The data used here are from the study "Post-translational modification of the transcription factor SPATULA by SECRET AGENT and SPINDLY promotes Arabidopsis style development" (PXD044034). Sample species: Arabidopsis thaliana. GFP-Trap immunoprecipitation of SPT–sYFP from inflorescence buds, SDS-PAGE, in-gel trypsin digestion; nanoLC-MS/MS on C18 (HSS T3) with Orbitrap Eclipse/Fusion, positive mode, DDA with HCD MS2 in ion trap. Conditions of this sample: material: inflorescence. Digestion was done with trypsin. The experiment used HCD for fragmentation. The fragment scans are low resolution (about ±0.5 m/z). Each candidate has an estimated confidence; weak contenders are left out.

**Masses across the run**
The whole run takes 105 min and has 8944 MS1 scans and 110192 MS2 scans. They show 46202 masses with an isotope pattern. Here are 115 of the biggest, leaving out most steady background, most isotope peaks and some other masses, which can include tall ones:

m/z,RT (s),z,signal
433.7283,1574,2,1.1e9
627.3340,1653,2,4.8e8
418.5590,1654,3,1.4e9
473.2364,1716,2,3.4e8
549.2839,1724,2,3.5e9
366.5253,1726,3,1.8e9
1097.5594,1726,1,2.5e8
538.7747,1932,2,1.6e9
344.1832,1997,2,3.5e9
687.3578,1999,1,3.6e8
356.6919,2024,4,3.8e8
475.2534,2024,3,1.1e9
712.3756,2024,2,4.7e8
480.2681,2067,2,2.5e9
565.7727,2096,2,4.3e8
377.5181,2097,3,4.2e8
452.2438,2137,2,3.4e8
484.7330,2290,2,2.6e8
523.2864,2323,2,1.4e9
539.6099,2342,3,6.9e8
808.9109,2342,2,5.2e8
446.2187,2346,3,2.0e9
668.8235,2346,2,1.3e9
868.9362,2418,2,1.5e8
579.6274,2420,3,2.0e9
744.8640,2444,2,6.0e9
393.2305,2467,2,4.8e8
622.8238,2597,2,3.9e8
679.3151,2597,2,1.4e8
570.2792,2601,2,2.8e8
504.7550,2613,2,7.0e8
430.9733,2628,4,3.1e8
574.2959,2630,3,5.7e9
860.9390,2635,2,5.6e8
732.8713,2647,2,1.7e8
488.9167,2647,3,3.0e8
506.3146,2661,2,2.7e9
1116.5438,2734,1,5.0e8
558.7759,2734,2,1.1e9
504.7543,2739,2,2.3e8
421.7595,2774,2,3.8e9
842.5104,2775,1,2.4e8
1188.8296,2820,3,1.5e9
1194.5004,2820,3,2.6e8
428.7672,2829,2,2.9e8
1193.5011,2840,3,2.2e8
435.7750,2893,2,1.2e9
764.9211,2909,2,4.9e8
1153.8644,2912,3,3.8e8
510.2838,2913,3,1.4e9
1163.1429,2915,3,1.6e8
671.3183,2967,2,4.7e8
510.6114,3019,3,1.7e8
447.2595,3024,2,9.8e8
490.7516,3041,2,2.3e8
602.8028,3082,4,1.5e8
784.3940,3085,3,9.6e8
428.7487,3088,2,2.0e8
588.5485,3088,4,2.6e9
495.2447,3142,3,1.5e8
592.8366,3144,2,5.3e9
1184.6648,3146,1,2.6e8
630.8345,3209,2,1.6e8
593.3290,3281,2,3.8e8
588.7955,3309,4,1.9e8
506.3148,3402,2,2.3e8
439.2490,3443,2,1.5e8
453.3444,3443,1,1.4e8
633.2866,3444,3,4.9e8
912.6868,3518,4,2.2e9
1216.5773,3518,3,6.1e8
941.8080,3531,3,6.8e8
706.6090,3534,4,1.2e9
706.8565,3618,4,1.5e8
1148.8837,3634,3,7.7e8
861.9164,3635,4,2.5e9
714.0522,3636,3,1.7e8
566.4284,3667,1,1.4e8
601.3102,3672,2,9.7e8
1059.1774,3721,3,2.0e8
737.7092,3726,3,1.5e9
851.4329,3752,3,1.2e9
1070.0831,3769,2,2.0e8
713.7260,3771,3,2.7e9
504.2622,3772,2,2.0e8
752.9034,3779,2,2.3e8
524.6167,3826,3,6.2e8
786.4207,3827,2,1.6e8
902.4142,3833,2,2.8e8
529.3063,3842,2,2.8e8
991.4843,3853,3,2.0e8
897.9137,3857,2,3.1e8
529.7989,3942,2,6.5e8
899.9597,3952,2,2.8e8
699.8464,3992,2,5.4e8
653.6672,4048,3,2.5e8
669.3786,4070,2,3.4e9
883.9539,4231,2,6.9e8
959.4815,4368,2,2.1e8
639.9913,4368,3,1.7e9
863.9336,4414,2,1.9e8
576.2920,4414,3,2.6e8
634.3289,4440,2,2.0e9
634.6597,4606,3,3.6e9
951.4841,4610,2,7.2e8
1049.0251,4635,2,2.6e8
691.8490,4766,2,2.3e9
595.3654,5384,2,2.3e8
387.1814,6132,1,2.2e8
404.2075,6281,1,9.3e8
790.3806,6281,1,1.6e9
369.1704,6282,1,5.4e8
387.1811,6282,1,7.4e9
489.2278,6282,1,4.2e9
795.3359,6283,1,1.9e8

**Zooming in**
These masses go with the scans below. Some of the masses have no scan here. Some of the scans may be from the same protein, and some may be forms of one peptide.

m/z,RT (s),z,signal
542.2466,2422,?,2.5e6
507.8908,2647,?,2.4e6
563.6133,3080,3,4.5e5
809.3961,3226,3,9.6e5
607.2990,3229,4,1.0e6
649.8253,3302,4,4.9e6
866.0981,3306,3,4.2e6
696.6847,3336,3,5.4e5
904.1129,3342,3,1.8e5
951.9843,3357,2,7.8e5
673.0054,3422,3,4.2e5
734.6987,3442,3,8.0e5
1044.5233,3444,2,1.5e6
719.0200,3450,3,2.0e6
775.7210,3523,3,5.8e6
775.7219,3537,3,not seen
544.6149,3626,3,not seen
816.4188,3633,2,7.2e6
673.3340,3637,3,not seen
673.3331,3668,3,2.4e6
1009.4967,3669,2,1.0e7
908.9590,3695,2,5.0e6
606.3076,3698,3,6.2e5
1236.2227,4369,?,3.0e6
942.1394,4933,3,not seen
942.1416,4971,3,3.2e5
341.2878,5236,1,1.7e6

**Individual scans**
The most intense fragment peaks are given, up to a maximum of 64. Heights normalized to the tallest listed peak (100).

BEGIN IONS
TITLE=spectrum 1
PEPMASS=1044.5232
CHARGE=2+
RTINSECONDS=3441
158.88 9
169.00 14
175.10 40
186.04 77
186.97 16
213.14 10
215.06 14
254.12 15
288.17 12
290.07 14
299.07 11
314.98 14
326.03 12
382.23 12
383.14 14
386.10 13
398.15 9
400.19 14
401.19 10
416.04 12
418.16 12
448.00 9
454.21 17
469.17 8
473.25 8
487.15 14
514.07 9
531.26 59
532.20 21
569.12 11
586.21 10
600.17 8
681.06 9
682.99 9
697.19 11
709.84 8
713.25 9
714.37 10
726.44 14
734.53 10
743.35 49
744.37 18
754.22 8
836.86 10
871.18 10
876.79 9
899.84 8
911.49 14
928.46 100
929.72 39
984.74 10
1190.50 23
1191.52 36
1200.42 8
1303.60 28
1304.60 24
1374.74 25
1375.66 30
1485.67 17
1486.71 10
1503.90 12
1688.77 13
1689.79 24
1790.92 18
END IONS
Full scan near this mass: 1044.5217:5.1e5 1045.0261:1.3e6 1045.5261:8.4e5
Candidates:
1) ANITGEQALFDGQPDLKDR: 0.99
Protein: Transcription factor SPATULA (SPT, Q9FUA4)
Annotation: 175.10: y1, 290.07: y2, 418.16: y3, 531.26: y4, 743.35: y6, 928.46: y8, 1190.50: y10, 1303.60: y11, 1374.74: y12, 1688.77: y15, 186.04: b2, 299.07: b3, 400.19: b4, 586.21: b6, 714.37: b7, 911.49: y8-NH3, 1485.67: y13-NH3, 169.00: b2-NH3, 382.23: b4-H2O, 383.14: b4-NH3, 569.12: b6-NH3, 697.19: b7-NH3, 1200.42: b12-NH3, 532.20: y4 13C, 744.37: y6 13C, 1304.60: y11 13C, 1486.71: y13-NH3 13C

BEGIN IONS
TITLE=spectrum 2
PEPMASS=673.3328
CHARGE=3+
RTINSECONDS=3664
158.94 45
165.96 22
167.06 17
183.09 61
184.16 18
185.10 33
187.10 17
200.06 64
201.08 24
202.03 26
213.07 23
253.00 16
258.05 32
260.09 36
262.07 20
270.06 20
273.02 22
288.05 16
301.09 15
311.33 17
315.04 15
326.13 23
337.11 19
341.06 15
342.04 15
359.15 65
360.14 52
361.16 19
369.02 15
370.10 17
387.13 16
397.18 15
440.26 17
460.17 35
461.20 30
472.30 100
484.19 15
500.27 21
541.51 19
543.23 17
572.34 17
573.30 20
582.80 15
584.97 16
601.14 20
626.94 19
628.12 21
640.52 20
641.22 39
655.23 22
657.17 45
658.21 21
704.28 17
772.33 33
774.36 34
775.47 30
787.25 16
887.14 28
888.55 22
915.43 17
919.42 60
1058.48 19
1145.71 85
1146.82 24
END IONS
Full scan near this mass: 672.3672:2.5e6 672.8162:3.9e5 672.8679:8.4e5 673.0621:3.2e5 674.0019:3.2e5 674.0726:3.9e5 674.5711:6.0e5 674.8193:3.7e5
Candidates:
1) SNANITGEQALFDGQPDLK: 0.99
Protein: Transcription factor SPATULA (SPT, Q9FUA4)
Annotation: 260.09: y2, 472.30: y4, 657.17: y6, 772.33: y7, 919.42: y8, 460.17: y8++, 202.03: b2, 273.02: b3, 387.13: b4, 500.27: b5, 601.14: b6, 787.25: b8, 915.43: b9, 369.02: b4-H2O, 370.10: b4-NH3, 641.22: b7-NH3, 359.15: a4, 573.30: a6

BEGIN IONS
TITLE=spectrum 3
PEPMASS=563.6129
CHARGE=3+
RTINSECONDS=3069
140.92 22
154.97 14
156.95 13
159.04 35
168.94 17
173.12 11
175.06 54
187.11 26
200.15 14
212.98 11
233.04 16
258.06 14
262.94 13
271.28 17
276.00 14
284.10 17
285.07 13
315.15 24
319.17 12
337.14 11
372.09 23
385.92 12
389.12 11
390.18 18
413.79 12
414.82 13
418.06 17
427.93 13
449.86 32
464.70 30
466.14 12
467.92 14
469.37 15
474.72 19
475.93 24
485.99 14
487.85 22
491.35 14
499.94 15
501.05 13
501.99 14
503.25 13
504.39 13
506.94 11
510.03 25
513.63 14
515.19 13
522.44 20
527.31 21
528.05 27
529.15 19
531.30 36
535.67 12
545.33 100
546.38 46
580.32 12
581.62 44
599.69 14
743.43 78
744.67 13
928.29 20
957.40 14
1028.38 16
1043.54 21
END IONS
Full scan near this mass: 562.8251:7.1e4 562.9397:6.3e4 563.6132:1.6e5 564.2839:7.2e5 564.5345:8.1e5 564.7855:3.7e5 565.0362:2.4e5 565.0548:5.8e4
Compared with scan 1, this peptide measures about 399.21 Da lighter. Recurring here: that scan's y1, y4 and y6. Moved by the same mass: scan 1's b6 to 187.11 (b2 here), b7 to 315.15 (b3 here).
Candidates:
1) GEQALFDGQPDLKDR: 0.99
Protein: Transcription factor SPATULA (SPT, Q9FUA4)
Annotation: 175.06: y1, 531.30: y4, 743.43: y6, 187.11: b2, 315.15: b3, 159.04: a2, 464.70: y8++ or b9-H2O++, 522.44: y9++ or b10++, 1043.54: y9 or b10

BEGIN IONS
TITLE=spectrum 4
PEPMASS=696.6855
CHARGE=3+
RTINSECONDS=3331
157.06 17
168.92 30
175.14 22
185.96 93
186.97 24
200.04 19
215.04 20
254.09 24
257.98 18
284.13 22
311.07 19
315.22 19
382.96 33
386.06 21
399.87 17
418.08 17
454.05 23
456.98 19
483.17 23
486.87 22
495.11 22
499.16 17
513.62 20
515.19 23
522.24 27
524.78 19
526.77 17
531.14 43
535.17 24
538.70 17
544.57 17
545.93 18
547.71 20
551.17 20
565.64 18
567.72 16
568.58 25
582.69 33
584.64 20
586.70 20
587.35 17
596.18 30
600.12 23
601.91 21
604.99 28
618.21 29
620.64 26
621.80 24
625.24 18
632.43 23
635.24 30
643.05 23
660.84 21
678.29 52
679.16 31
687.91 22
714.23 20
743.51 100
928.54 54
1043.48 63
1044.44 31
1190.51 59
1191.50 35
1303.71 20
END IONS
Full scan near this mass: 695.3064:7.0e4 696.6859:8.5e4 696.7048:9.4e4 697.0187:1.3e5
The same neutral mass as scan 1, at another charge, but 2 min earlier. The peaks in common include that scan's b7, y1, y3, y4, y6, y8, y10 and y11.
Candidates:
1) ANITGEQALFDGQPDLKDR: 0.99
Protein: Transcription factor SPATULA (SPT, Q9FUA4)
Annotation: 175.14: y1, 418.08: y3, 531.14: y4, 743.51: y6, 928.54: y8, 1043.48: y9, 522.24: y9++, 1190.51: y10, 596.18: y10++, 1303.71: y11, 687.91: y12++, 635.24: y17+++, 185.96: b2, 714.23: b7, 157.06: y1-H2O, 1044.44: y9 13C, 1191.50: y10 13C

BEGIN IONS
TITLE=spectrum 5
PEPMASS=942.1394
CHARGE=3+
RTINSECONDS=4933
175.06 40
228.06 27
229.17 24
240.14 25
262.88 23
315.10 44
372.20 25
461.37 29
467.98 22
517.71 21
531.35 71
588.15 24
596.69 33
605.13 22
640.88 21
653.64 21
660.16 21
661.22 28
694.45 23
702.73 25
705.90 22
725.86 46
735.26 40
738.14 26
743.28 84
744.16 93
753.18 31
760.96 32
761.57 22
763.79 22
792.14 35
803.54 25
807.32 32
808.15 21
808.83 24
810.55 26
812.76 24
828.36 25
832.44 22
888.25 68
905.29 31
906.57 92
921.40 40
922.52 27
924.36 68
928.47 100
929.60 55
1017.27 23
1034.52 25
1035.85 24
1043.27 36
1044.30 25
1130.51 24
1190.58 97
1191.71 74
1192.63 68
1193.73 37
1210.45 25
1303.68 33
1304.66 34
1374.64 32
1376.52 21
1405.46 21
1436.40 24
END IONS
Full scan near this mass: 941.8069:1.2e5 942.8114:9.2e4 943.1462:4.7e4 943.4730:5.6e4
Candidates:
1) LNIGHSNANITGEQALFDGQPDLKDR at M+1: 0.90
Protein: Transcription factor SPATULA (SPT, Q9FUA4)
Annotation: 175.06: y1, 531.35: y4, 743.28: y6, 372.20: y6++, 928.47: y8, 1043.27: y9, 1190.58: y10, 1303.68: y11, 1374.64: y12, 763.79: y21+++, 828.36: y23+++, 228.06: b2, 807.32: b8, 921.40: b9, 461.37: b9++, 1034.52: b10, 517.71: b10++, 596.69: b12++, 661.22: b13++, 760.96: b15++, 808.83: b16-NH3++ or b16-H2O++, 808.15: b8 13C, 922.52: b9 13C, 929.60: y8 13C, 1044.30: y9 13C, 1191.71: y10 13C

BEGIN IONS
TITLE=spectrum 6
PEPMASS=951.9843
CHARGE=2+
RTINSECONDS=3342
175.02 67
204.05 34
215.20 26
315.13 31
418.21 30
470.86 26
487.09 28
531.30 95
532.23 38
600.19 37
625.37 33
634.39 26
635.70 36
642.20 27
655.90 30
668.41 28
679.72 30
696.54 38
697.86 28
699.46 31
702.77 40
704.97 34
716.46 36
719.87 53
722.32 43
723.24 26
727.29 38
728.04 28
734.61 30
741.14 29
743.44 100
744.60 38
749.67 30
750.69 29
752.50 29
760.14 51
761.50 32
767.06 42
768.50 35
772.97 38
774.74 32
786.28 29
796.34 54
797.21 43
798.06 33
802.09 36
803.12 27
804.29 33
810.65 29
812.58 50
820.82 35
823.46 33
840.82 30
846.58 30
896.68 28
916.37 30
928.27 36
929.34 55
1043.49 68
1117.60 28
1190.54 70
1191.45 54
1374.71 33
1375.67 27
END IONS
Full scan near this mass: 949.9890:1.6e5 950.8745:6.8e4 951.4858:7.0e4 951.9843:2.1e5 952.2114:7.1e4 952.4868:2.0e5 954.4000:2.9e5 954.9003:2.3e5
Compared with scan 1, this peptide measures about 185.08 Da lighter. Recurring here: that scan's y1, y3, y4, y6, y8, y10 and y12. Shifted by that mass: scan 1's b4 to 215.20 (b2 here).
Candidates:
1) ITGEQALFDGQPDLKDR: 0.99
Protein: Transcription factor SPATULA (SPT, Q9FUA4)
Annotation: 175.02: y1, 418.21: y3, 531.30: y4, 743.44: y6, 928.27: y8, 1043.49: y9, 1190.54: y10, 1374.71: y12, 215.20: b2, 600.19: b6, 532.23: y4 13C, 744.60: y6 13C, 1191.45: y10 13C, 1375.67: y12 13C

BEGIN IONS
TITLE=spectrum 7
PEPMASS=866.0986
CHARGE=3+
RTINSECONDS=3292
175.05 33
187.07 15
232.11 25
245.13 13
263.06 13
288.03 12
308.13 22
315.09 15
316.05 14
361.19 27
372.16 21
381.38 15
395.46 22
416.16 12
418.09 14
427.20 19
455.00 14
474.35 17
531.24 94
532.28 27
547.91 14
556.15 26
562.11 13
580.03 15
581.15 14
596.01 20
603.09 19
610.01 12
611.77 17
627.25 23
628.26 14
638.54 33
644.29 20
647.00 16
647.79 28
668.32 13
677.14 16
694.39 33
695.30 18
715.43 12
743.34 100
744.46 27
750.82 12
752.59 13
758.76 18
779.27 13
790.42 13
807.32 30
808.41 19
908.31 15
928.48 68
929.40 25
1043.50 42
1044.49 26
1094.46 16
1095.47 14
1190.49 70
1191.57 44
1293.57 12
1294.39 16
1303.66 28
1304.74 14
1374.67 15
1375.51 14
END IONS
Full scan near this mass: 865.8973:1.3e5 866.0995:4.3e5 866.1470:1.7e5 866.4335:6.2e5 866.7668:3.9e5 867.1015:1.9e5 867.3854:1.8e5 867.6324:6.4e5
Against scan 4, the neutral mass is about 508.24 Da heavier. The peaks in common include that scan's y1, y3, y4, y6, y8, y9, y10 and y11. Moved by the same mass: that scan's b2 to 694.39 (b7 here).
Candidates:
1) IGHSNANITGEQALFDGQPDLKDR: 0.99
Protein: Transcription factor SPATULA (SPT, Q9FUA4)
Annotation: 175.05: y1, 418.09: y3, 531.24: y4, 743.34: y6, 372.16: y6++, 928.48: y8, 1043.50: y9, 1190.49: y10, 1303.66: y11, 1374.67: y12, 308.13: b3, 694.39: b7, 908.31: b9, 1094.46: b11, 547.91: b11++, 611.77: b12++, 1293.57: b13, 647.79: b13++, 638.54: b13-H2O++, 807.32: b8 or y14-H2O++, 532.28: y4 13C, 695.30: b7 13C, 744.46: y6 13C, 929.40: y8 13C, 1191.57: y10 13C, 1304.74: y11 13C, 1375.51: y12 13C

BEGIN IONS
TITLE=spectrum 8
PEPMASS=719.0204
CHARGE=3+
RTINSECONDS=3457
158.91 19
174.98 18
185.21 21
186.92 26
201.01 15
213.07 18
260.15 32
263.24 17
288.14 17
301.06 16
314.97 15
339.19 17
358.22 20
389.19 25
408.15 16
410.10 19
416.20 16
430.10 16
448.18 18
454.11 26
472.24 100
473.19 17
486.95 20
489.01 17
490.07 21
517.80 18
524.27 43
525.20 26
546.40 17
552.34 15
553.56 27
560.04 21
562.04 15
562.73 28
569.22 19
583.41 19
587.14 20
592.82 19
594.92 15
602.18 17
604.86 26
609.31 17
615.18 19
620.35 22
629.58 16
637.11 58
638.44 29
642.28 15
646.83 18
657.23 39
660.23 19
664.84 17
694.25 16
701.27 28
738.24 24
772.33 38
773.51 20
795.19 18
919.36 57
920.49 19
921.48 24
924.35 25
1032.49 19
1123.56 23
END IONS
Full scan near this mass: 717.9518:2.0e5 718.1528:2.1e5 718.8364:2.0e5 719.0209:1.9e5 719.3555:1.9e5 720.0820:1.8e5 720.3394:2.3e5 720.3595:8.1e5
Against scan 2, the neutral mass is about 137.06 Da heavier. Shared peaks include scan 2's y2, y4, y6, y7 and y8. Moved by the same mass: scan 2's b3 to 410.10 (b4 here), b4 to 524.27 (b5 here), b5 to 637.11 (b6 here), b6 to 738.24 (b7 here), b8 to 924.35 (b9 here).
Candidates:
1) HSNANITGEQALFDGQPDLK: 0.99
Protein: Transcription factor SPATULA (SPT, Q9FUA4)
Annotation: 260.15: y2, 472.24: y4, 657.23: y6, 772.33: y7, 919.36: y8, 1032.49: y9, 552.34: y10++, 410.10: b4, 524.27: b5, 637.11: b6, 738.24: b7, 924.35: b9, 1123.56: b11, 562.73: b11++, 517.80: b10-H2O++, 473.19: y4 13C, 773.51: y7 13C, 920.49: y8 13C

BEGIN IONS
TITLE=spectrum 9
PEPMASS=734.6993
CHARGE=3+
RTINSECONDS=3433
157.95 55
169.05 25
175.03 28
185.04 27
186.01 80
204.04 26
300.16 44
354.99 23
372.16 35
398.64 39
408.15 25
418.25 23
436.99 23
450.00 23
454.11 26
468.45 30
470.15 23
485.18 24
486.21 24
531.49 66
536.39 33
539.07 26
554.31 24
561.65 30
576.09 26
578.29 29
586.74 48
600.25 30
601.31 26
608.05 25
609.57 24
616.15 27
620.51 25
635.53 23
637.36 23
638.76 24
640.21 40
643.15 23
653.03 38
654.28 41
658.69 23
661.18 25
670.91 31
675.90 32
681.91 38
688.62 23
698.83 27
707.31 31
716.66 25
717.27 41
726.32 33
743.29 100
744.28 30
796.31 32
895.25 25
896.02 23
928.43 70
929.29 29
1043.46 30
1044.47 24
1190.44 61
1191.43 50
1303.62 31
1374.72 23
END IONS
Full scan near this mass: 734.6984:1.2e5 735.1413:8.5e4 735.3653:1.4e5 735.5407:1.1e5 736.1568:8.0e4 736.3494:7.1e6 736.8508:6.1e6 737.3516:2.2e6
Compared with scan 4, the neutral mass is about 114.04 Da heavier. Shared peaks include that scan's y1, y3, y4, y6, y8, y9, y10 and y11. Moved by the same mass: that scan's b2 to 300.16 (b3 here).
Candidates:
1) NANITGEQALFDGQPDLKDR: 0.99
Protein: Transcription factor SPATULA (SPT, Q9FUA4)
Annotation: 175.03: y1, 418.25: y3, 531.49: y4, 743.29: y6, 372.16: y6++, 928.43: y8, 1043.46: y9, 1190.44: y10, 1303.62: y11, 1374.72: y12, 895.25: y16++, 186.01: b2, 300.16: b3, 169.05: b2-NH3, 554.31: b6-NH3, 157.95: a2, 744.28: y6 13C, 929.29: y8 13C, 1191.43: y10 13C

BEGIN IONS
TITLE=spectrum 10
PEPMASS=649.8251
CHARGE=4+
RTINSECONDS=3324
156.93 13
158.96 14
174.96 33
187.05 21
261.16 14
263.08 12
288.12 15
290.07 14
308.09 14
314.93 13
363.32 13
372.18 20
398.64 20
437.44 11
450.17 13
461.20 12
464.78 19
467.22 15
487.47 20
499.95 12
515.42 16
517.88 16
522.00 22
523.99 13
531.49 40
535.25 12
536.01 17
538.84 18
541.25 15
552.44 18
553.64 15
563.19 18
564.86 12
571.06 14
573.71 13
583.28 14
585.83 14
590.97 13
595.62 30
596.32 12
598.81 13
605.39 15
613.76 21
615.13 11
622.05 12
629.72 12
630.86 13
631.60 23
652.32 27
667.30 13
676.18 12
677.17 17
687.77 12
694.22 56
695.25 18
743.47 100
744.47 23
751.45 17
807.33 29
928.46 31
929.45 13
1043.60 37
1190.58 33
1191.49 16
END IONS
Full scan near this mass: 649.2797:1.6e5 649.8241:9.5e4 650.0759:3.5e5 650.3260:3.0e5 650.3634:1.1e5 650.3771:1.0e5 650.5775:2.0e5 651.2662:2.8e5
Same neutral mass as scan 7, at another charge. The peaks in common include scan 7's b7, y1, y4, y6, y6++, y8, y9 and y10.
Candidates:
1) IGHSNANITGEQALFDGQPDLKDR: 0.99
Protein: Transcription factor SPATULA (SPT, Q9FUA4)
Annotation: 174.96: y1, 290.07: y2, 531.49: y4, 743.47: y6, 372.18: y6++, 928.46: y8, 464.78: y8++, 1043.60: y9, 1190.58: y10, 595.62: y10++, 652.32: y11++, 687.77: y12++, 308.09: b3, 694.22: b7, 807.33: b8, 563.19: b6-NH3, 695.25: b7 13C, 744.47: y6 13C, 929.45: y8 13C, 1191.49: y10 13C

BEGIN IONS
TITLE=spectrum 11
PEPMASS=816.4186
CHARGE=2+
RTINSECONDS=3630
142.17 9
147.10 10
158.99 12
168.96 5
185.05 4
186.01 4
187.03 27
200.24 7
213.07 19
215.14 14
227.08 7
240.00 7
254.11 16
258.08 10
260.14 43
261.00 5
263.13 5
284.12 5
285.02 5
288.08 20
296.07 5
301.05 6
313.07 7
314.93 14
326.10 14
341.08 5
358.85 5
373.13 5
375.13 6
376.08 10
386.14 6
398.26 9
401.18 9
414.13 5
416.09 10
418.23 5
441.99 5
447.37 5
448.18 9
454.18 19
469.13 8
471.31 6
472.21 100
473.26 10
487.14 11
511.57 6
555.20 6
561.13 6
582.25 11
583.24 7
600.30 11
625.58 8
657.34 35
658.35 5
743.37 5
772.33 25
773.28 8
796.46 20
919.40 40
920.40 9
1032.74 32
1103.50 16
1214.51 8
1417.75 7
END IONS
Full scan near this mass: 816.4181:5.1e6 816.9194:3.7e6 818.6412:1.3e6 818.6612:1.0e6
Against scan 6, the neutral mass is about 271.13 Da lighter. The peaks in common include scan 6's b2. Shifted by that mass: scan 6's y3 to 147.10 (y1 here), y4 to 260.14 (y2 here), y6 to 472.21 (y4 here), y8 to 657.34 (y6 here), y9 to 772.33 (y7 here).
Candidates:
1) ITGEQALFDGQPDLK: 0.99
Protein: Transcription factor SPATULA (SPT, Q9FUA4)
Annotation: 147.10: y1, 260.14: y2, 375.13: y3, 472.21: y4, 657.34: y6, 772.33: y7, 919.40: y8, 1032.74: y9, 1103.50: y10, 1417.75: y13, 215.14: b2, 401.18: b4, 454.18: y4-H2O, 1214.51: y11-NH3, 254.11: b3-H2O, 582.25: b6-H2O, 187.03: a2, 373.13: a4, 600.30: b6 or y5, 473.26: y4 13C, 658.35: y6 13C, 773.28: y7 13C, 920.40: y8 13C

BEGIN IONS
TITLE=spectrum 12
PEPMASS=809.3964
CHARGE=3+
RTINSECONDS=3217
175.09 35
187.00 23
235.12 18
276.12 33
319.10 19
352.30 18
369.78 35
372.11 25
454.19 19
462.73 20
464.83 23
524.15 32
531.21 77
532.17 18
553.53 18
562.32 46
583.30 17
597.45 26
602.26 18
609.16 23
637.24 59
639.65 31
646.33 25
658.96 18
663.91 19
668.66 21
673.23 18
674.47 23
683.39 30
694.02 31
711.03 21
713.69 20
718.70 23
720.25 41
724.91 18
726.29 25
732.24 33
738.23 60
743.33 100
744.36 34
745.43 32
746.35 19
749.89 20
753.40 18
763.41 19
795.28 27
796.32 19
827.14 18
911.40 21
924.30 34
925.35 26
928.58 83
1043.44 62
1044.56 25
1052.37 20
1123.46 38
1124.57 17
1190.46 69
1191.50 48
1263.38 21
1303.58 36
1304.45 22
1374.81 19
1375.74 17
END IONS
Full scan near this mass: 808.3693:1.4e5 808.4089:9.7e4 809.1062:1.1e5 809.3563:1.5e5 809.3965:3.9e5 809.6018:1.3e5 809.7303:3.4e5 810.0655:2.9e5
Relative to scan 10, the neutral mass is about 170.10 Da lighter. Shared peaks include that scan's y1, y4, y6, y6++, y8, y8++, y9 and y10. Shifted by that mass: that scan's b7 to 524.15 (b5 here), b8 to 637.24 (b6 here).
Candidates:
1) HSNANITGEQALFDGQPDLKDR: 0.99
Protein: Transcription factor SPATULA (SPT, Q9FUA4)
Annotation: 175.09: y1, 531.21: y4, 646.33: y5, 743.33: y6, 372.11: y6++, 928.58: y8, 464.83: y8++, 1043.44: y9, 1190.46: y10, 1303.58: y11, 597.45: y16+++, 673.23: y18+++, 524.15: b5, 637.24: b6, 319.10: b6++, 738.23: b7, 369.78: b7++, 795.28: b8, 924.30: b9, 462.73: b9++, 1052.37: b10, 1123.46: b11, 562.32: b11++, 749.89: b14++, 726.29: y6-NH3, 911.40: y8-NH3, 720.25: b7-H2O, 683.39: b13-H2O++, 532.17: y4 13C, 744.36: y6 13C, 1124.57: b11 13C, 1191.50: y10 13C, 1304.45: y11 13C

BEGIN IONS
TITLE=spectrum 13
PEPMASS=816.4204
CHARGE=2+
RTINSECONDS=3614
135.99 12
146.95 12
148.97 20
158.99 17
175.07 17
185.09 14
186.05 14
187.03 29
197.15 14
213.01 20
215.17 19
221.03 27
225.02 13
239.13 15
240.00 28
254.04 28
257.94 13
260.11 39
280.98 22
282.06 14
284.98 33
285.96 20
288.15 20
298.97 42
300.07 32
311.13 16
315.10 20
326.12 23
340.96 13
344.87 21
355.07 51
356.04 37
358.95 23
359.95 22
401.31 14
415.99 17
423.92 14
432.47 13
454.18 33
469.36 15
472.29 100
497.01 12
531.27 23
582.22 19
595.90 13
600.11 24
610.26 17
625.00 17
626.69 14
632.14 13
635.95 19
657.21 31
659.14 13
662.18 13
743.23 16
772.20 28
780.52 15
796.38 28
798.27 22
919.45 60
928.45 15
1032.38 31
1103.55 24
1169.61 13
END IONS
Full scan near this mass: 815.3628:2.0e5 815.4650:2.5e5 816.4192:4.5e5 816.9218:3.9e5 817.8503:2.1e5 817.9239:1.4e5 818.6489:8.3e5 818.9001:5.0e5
The same precursor as scan 11 and at about the same time. Recurring here: scan 11's y1, y2, y4, y6, y7, y8, y9 and y10.
Candidates:
1) ITGEQALFDGQPDLK: 0.99
Protein: Transcription factor SPATULA (SPT, Q9FUA4)
Annotation: 146.95: y1, 260.11: y2, 472.29: y4, 657.21: y6, 772.20: y7, 919.45: y8, 1032.38: y9, 1103.55: y10, 215.17: b2, 401.31: b4, 454.18: y4-H2O, 197.15: b2-H2O, 254.04: b3-H2O, 187.03: a2, 582.22: b6-H2O or y5-H2O, 600.11: b6 or y5

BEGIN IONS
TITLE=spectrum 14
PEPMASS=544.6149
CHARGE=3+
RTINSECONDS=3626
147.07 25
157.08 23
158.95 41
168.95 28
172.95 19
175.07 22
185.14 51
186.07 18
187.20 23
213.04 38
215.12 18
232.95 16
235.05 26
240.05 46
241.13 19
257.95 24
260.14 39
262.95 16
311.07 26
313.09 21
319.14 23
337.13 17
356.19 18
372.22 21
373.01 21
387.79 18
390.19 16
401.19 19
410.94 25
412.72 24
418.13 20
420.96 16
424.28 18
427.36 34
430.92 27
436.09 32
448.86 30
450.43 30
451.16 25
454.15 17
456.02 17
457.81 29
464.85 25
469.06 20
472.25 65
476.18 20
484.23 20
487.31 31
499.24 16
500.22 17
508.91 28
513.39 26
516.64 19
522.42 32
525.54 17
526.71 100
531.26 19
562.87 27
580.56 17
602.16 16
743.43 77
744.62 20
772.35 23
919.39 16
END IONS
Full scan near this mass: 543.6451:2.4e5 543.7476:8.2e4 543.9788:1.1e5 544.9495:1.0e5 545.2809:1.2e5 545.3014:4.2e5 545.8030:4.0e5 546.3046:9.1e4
The same neutral mass as scan 11, at another charge and at about the same time. Recurring here: that scan's b2, b4, y1, y2, y4, y7 and y8.
Candidates:
1) ITGEQALFDGQPDLK: 0.90
Protein: Transcription factor SPATULA (SPT, Q9FUA4)
Annotation: 147.07: y1, 260.14: y2, 472.25: y4, 772.35: y7, 919.39: y8, 215.12: b2, 401.19: b4, 430.92: b8++, 743.43: b14++, 187.20: a2, 516.64: y9++ or b10++

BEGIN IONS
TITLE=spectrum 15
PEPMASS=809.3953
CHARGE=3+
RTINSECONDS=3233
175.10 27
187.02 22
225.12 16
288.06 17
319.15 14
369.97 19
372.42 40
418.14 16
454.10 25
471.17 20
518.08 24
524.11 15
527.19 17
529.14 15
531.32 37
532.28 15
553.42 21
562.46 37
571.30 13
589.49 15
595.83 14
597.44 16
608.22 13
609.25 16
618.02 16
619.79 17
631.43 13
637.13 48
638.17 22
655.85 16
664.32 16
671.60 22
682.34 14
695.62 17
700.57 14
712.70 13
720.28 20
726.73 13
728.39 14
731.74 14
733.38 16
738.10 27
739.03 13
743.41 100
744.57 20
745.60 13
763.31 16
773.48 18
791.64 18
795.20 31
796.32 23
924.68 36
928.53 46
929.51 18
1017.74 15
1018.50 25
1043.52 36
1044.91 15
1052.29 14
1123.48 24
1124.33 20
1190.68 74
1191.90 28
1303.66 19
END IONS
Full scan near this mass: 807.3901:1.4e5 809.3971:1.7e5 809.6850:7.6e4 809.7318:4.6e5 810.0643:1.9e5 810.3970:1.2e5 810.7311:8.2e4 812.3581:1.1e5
Same precursor as scan 12 and at about the same time. Shared peaks include scan 12's y1, y4, y6, y6++, y8, y9, y10 and y11.
Candidates:
1) HSNANITGEQALFDGQPDLKDR: 0.99
Protein: Transcription factor SPATULA (SPT, Q9FUA4)
Annotation: 175.10: y1, 418.14: y3, 531.32: y4, 743.41: y6, 372.42: y6++, 928.53: y8, 1043.52: y9, 1190.68: y10, 595.83: y10++, 1303.66: y11, 225.12: b2, 524.11: b5, 319.15: b6++, 369.97: b7++, 1123.48: b11, 562.46: b11++, 720.28: b7-H2O, 553.42: b11-H2O++, 532.28: y4 13C, 744.57: y6 13C, 929.51: y8 13C, 1124.33: b11 13C

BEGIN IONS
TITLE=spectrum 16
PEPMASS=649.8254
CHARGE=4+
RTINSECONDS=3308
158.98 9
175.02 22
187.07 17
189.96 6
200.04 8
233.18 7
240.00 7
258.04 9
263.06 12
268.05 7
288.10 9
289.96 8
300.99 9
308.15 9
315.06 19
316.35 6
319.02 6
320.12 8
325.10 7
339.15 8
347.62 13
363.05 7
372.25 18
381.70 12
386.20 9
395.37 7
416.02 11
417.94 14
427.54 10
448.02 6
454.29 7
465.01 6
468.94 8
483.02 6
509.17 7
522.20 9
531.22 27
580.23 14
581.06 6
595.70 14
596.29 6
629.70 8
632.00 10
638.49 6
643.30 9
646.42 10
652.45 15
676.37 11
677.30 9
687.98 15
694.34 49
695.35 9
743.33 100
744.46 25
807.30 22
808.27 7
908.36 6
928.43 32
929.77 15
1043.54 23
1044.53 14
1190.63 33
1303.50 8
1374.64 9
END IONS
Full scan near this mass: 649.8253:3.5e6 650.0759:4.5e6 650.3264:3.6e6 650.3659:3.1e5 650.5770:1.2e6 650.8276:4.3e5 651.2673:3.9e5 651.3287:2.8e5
Same precursor as scan 10 and at about the same time. Shared peaks include scan 10's y6, y6++, y8, y9, y10, y10++, y11++ and y12++.
Candidates:
1) IGHSNANITGEQALFDGQPDLKDR: 0.99
Protein: Transcription factor SPATULA (SPT, Q9FUA4)
Annotation: 175.02: y1, 531.22: y4, 646.42: y5, 743.33: y6, 372.25: y6++, 928.43: y8, 1043.54: y9, 522.20: y9++, 1190.63: y10, 595.70: y10++, 1303.50: y11, 652.45: y11++, 1374.64: y12, 687.98: y12++, 308.15: b3, 509.17: b5, 580.23: b6, 694.34: b7, 347.62: b7++, 807.30: b8, 908.36: b9, 638.49: b13-H2O++, 581.06: b6 13C, 695.35: b7 13C, 744.46: y6 13C, 808.27: b8 13C

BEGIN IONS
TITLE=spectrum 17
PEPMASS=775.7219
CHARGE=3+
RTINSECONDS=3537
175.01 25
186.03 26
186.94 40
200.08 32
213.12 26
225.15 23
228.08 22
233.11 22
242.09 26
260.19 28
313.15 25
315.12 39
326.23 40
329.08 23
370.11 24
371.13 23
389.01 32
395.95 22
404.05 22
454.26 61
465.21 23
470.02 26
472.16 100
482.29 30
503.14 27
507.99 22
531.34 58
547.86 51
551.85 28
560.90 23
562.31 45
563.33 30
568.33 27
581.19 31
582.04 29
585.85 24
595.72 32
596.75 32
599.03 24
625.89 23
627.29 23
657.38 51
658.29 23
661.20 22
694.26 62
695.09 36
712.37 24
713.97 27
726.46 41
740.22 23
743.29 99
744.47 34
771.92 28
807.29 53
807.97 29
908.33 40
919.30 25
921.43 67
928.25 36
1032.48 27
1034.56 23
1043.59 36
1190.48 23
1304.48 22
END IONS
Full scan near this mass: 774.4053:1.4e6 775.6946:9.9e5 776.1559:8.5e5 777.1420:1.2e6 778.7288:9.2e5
Relative to scan 8, this peptide measures about 170.10 Da heavier. Shared peaks include scan 8's y2, y4, y6, y8 and y9. Moved by the same mass: that scan's b5 to 694.26 (b7 here), b6 to 807.29 (b8 here), b7 to 908.33 (b9 here).
Candidates:
1) IGHSNANITGEQALFDGQPDLK: 0.99
Protein: Transcription factor SPATULA (SPT, Q9FUA4)
Annotation: 260.19: y2, 472.16: y4, 657.38: y6, 329.08: y6++, 919.30: y8, 1032.48: y9, 694.26: b7, 807.29: b8, 404.05: b8++, 908.33: b9, 547.86: b11++, 242.09: y2-H2O, 658.29: y6 13C, 695.09: b7 13C

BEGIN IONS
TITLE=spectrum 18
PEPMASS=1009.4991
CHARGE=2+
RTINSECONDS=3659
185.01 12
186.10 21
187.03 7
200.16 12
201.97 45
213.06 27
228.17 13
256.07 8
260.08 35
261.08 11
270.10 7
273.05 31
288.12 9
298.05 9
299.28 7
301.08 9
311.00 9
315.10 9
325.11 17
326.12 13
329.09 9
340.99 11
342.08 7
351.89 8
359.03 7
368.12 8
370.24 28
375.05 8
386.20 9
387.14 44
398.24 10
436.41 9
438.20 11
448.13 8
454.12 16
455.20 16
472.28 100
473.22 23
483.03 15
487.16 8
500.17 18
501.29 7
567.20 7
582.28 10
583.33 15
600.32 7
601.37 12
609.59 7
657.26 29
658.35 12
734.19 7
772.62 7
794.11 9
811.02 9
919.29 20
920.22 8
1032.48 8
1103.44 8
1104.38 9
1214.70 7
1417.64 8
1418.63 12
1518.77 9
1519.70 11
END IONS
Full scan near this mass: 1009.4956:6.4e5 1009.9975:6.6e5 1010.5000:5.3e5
Same neutral mass as scan 2, at another charge and at about the same time. The peaks in common include scan 2's b3, b4, b5, b6, y2, y4, y6 and y8.
Candidates:
1) SNANITGEQALFDGQPDLK: 0.99
Protein: Transcription factor SPATULA (SPT, Q9FUA4)
Annotation: 260.08: y2, 375.05: y3, 472.28: y4, 600.32: y5, 657.26: y6, 919.29: y8, 1032.48: y9, 1103.44: y10, 1417.64: y13, 1518.77: y14, 201.97: b2, 273.05: b3, 387.14: b4, 500.17: b5, 601.37: b6, 1418.63: b14, 454.12: y4-H2O, 455.20: y4-NH3, 582.28: y5-H2O, 1214.70: y11-NH3, 185.01: b2-NH3, 256.07: b3-NH3, 370.24: b4-NH3, 483.03: b5-NH3, 359.03: a4, 583.33: b6-H2O or y5-NH3, 473.22: y4 13C, 501.29: b5 13C, 920.22: y8 13C

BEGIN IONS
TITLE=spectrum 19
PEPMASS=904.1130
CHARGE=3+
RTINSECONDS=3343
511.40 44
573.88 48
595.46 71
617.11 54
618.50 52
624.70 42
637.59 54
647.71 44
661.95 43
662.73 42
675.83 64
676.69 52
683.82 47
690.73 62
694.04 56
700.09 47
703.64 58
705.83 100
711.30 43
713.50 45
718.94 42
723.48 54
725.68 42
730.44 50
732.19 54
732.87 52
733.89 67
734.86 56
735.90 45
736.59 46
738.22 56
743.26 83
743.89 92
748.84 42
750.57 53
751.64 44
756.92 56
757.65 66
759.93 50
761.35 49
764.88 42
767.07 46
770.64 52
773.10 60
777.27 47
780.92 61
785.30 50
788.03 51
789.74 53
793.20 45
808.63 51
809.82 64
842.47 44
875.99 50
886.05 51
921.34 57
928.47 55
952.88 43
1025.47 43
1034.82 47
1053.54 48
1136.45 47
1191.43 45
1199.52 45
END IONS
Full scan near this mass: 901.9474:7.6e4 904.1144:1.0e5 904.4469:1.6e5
Candidates: unidentified

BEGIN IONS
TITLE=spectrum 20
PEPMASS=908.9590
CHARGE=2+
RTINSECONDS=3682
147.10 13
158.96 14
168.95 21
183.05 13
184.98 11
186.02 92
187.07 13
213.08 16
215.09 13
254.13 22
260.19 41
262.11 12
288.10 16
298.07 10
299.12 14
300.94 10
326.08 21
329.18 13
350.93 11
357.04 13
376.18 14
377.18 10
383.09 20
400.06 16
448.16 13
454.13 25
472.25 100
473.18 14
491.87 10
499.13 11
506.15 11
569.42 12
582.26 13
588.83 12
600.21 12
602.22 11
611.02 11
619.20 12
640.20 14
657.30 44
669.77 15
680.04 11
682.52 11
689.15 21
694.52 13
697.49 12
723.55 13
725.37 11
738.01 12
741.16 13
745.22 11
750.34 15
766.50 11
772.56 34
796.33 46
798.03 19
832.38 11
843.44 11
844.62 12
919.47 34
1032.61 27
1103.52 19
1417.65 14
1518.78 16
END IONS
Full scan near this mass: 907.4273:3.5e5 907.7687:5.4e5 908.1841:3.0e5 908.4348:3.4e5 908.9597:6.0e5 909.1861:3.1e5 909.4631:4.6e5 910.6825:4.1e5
Relative to scan 13, the neutral mass is about 185.08 Da heavier. The peaks in common include scan 13's y1, y2, y4, y6, y7, y8, y9 and y10. Shifted by that mass: scan 13's b2 to 400.06 (b4 here).
Candidates:
1) ANITGEQALFDGQPDLK: 0.99
Protein: Transcription factor SPATULA (SPT, Q9FUA4)
Annotation: 147.10: y1, 260.19: y2, 472.25: y4, 600.21: y5, 657.30: y6, 772.56: y7, 919.47: y8, 1032.61: y9, 1103.52: y10, 1417.65: y13, 1518.78: y14, 186.02: b2, 299.12: b3, 400.06: b4, 582.26: y5-H2O, 168.95: b2-NH3, 383.09: b4-NH3, 473.18: y4 13C

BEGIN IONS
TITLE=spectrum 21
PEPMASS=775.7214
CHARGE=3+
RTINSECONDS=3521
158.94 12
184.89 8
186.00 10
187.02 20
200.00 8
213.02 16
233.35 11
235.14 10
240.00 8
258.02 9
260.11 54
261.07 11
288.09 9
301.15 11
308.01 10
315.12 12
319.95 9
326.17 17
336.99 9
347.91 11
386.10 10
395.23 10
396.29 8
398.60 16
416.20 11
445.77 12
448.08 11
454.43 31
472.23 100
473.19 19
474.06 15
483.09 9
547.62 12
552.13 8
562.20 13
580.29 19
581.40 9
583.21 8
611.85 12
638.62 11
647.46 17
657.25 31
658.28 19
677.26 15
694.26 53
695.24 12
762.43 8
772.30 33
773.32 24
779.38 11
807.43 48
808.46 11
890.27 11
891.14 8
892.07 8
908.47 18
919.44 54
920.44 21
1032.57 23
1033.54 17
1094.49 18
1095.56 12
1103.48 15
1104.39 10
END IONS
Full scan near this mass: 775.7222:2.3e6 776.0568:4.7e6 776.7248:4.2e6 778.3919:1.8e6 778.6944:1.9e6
Same precursor as scan 17 and at about the same time. Shared peaks include that scan's b7, b8, b9, y2, y4, y6, y8 and y9.
Candidates:
1) IGHSNANITGEQALFDGQPDLK: 0.99
Protein: Transcription factor SPATULA (SPT, Q9FUA4)
Annotation: 260.11: y2, 472.23: y4, 657.25: y6, 772.30: y7, 919.44: y8, 1032.57: y9, 1103.48: y10, 395.23: b4, 580.29: b6, 694.26: b7, 347.91: b7++, 807.43: b8, 908.47: b9, 1094.49: b11, 611.85: b12++, 647.46: b13++, 583.21: y5-NH3, 562.20: b6-H2O, 677.26: b7-NH3, 779.38: a8, 473.19: y4 13C, 581.40: b6 13C, 695.24: b7 13C, 808.46: b8 13C, 920.44: y8 13C, 1095.56: b11 13C, 1104.39: y10 13C

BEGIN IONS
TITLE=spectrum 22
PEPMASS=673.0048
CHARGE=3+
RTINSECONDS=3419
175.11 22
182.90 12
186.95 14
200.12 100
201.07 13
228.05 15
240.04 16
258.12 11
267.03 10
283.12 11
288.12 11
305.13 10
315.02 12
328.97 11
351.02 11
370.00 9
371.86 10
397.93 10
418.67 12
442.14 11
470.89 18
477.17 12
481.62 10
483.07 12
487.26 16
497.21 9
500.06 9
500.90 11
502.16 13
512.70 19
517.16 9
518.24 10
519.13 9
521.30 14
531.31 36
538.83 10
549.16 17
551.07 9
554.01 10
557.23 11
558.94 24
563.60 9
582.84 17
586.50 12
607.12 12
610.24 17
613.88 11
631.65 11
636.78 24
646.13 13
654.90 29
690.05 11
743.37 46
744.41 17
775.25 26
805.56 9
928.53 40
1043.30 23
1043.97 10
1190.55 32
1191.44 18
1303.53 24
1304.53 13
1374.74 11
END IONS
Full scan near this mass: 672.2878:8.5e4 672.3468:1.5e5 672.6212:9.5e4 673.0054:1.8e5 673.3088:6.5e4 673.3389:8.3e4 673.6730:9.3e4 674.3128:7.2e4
Relative to scan 1, the neutral mass is about 71.04 Da lighter. Recurring here: scan 1's y1, y4, y6, y8, y10, y11 and y12. Moved by the same mass: scan 1's b3 to 228.05 (b2 here).
Candidates:
1) NITGEQALFDGQPDLKDR: 0.99
Protein: Transcription factor SPATULA (SPT, Q9FUA4)
Annotation: 175.11: y1, 531.31: y4, 743.37: y6, 928.53: y8, 1190.55: y10, 1303.53: y11, 1374.74: y12, 228.05: b2, 497.21: b5-H2O, 200.12: a2, 487.26: a5, 744.41: y6 13C, 1191.44: y10 13C, 1304.53: y11 13C

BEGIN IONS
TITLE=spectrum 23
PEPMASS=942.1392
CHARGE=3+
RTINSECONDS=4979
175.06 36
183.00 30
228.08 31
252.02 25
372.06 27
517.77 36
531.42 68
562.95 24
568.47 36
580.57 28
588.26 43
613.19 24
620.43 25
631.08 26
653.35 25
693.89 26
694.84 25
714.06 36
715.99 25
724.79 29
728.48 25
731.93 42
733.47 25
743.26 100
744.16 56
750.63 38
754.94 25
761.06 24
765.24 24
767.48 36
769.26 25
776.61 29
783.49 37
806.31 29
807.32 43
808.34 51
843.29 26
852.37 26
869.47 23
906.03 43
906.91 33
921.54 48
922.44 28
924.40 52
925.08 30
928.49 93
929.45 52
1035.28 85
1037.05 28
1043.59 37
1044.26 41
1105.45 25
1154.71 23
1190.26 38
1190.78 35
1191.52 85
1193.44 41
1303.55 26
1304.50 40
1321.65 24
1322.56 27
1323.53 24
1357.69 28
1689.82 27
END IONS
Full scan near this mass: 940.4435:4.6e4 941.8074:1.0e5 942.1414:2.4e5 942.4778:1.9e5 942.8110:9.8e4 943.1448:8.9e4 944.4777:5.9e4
Candidates:
1) LNIGHSNANITGEQALFDGQPDLKDR at M+1: 0.75
2) LNIGHSN[Deamidated]ANITGEQALFDGQPDLKDR: 0.05
3) other: 0.20
The extra dalton could be deamidation or an isotope peak.
Protein: Transcription factor SPATULA (SPT, Q9FUA4), if the peptide is right
Annotation for the leading candidate: 175.06: y1, 531.42: y4, 743.26: y6, 372.06: y6++, 928.49: y8, 1043.59: y9, 1190.78: y10, 1303.55: y11, 228.08: b2, 807.32: b8, 921.54: b9, 517.77: b10++, 568.47: b11++, 1321.65: b13, 761.06: b15++, 1357.69: y12-NH3, 744.16: y6 13C, 922.44: b9 13C, 929.45: y8 13C

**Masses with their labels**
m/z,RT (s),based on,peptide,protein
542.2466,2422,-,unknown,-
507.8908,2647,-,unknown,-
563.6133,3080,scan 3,GEQALFDGQPDLKDR,SPT
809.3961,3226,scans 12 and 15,HSNANITGEQALFDGQPDLKDR,SPT
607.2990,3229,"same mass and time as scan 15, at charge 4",HSNANITGEQALFDGQPDLKDR,SPT
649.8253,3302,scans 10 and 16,IGHSNANITGEQALFDGQPDLKDR,SPT
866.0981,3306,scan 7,IGHSNANITGEQALFDGQPDLKDR,SPT
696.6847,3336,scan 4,ANITGEQALFDGQPDLKDR,SPT
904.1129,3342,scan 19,unknown,-
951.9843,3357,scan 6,ITGEQALFDGQPDLKDR,SPT
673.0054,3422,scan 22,NITGEQALFDGQPDLKDR,SPT
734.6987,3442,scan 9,NANITGEQALFDGQPDLKDR,SPT
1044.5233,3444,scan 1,ANITGEQALFDGQPDLKDR,SPT
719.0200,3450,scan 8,HSNANITGEQALFDGQPDLK,SPT
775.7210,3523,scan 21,IGHSNANITGEQALFDGQPDLK,SPT
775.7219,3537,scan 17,IGHSNANITGEQALFDGQPDLK,SPT
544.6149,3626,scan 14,ITGEQALFDGQPDLK,SPT
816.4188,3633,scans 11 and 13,ITGEQALFDGQPDLK,SPT
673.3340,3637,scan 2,SNANITGEQALFDGQPDLK,SPT
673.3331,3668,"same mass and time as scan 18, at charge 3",SNANITGEQALFDGQPDLK,SPT
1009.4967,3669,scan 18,SNANITGEQALFDGQPDLK,SPT
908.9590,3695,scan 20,ANITGEQALFDGQPDLK,SPT
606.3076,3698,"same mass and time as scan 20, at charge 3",ANITGEQALFDGQPDLK,SPT
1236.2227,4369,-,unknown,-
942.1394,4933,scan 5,LNIGHSNANITGEQALFDGQPDLKDR at M+1,SPT
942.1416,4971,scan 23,LNIGHSNANITGEQALFDGQPDLKDR at M+1 (uncertain),"SPT, if the peptide is right"
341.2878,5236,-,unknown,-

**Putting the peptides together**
- Scans 1, 2, 3, 4, 5, 6, 7, 8, 9, 10, 11, 12, 13, 14, 15, 16, 17, 18, 20, 21 and 22: 13 peptides of Transcription factor SPATULA (SPT, Q9FUA4). These scans cover residues 346-371 of its 373 residues. Scan 23 may belong here too.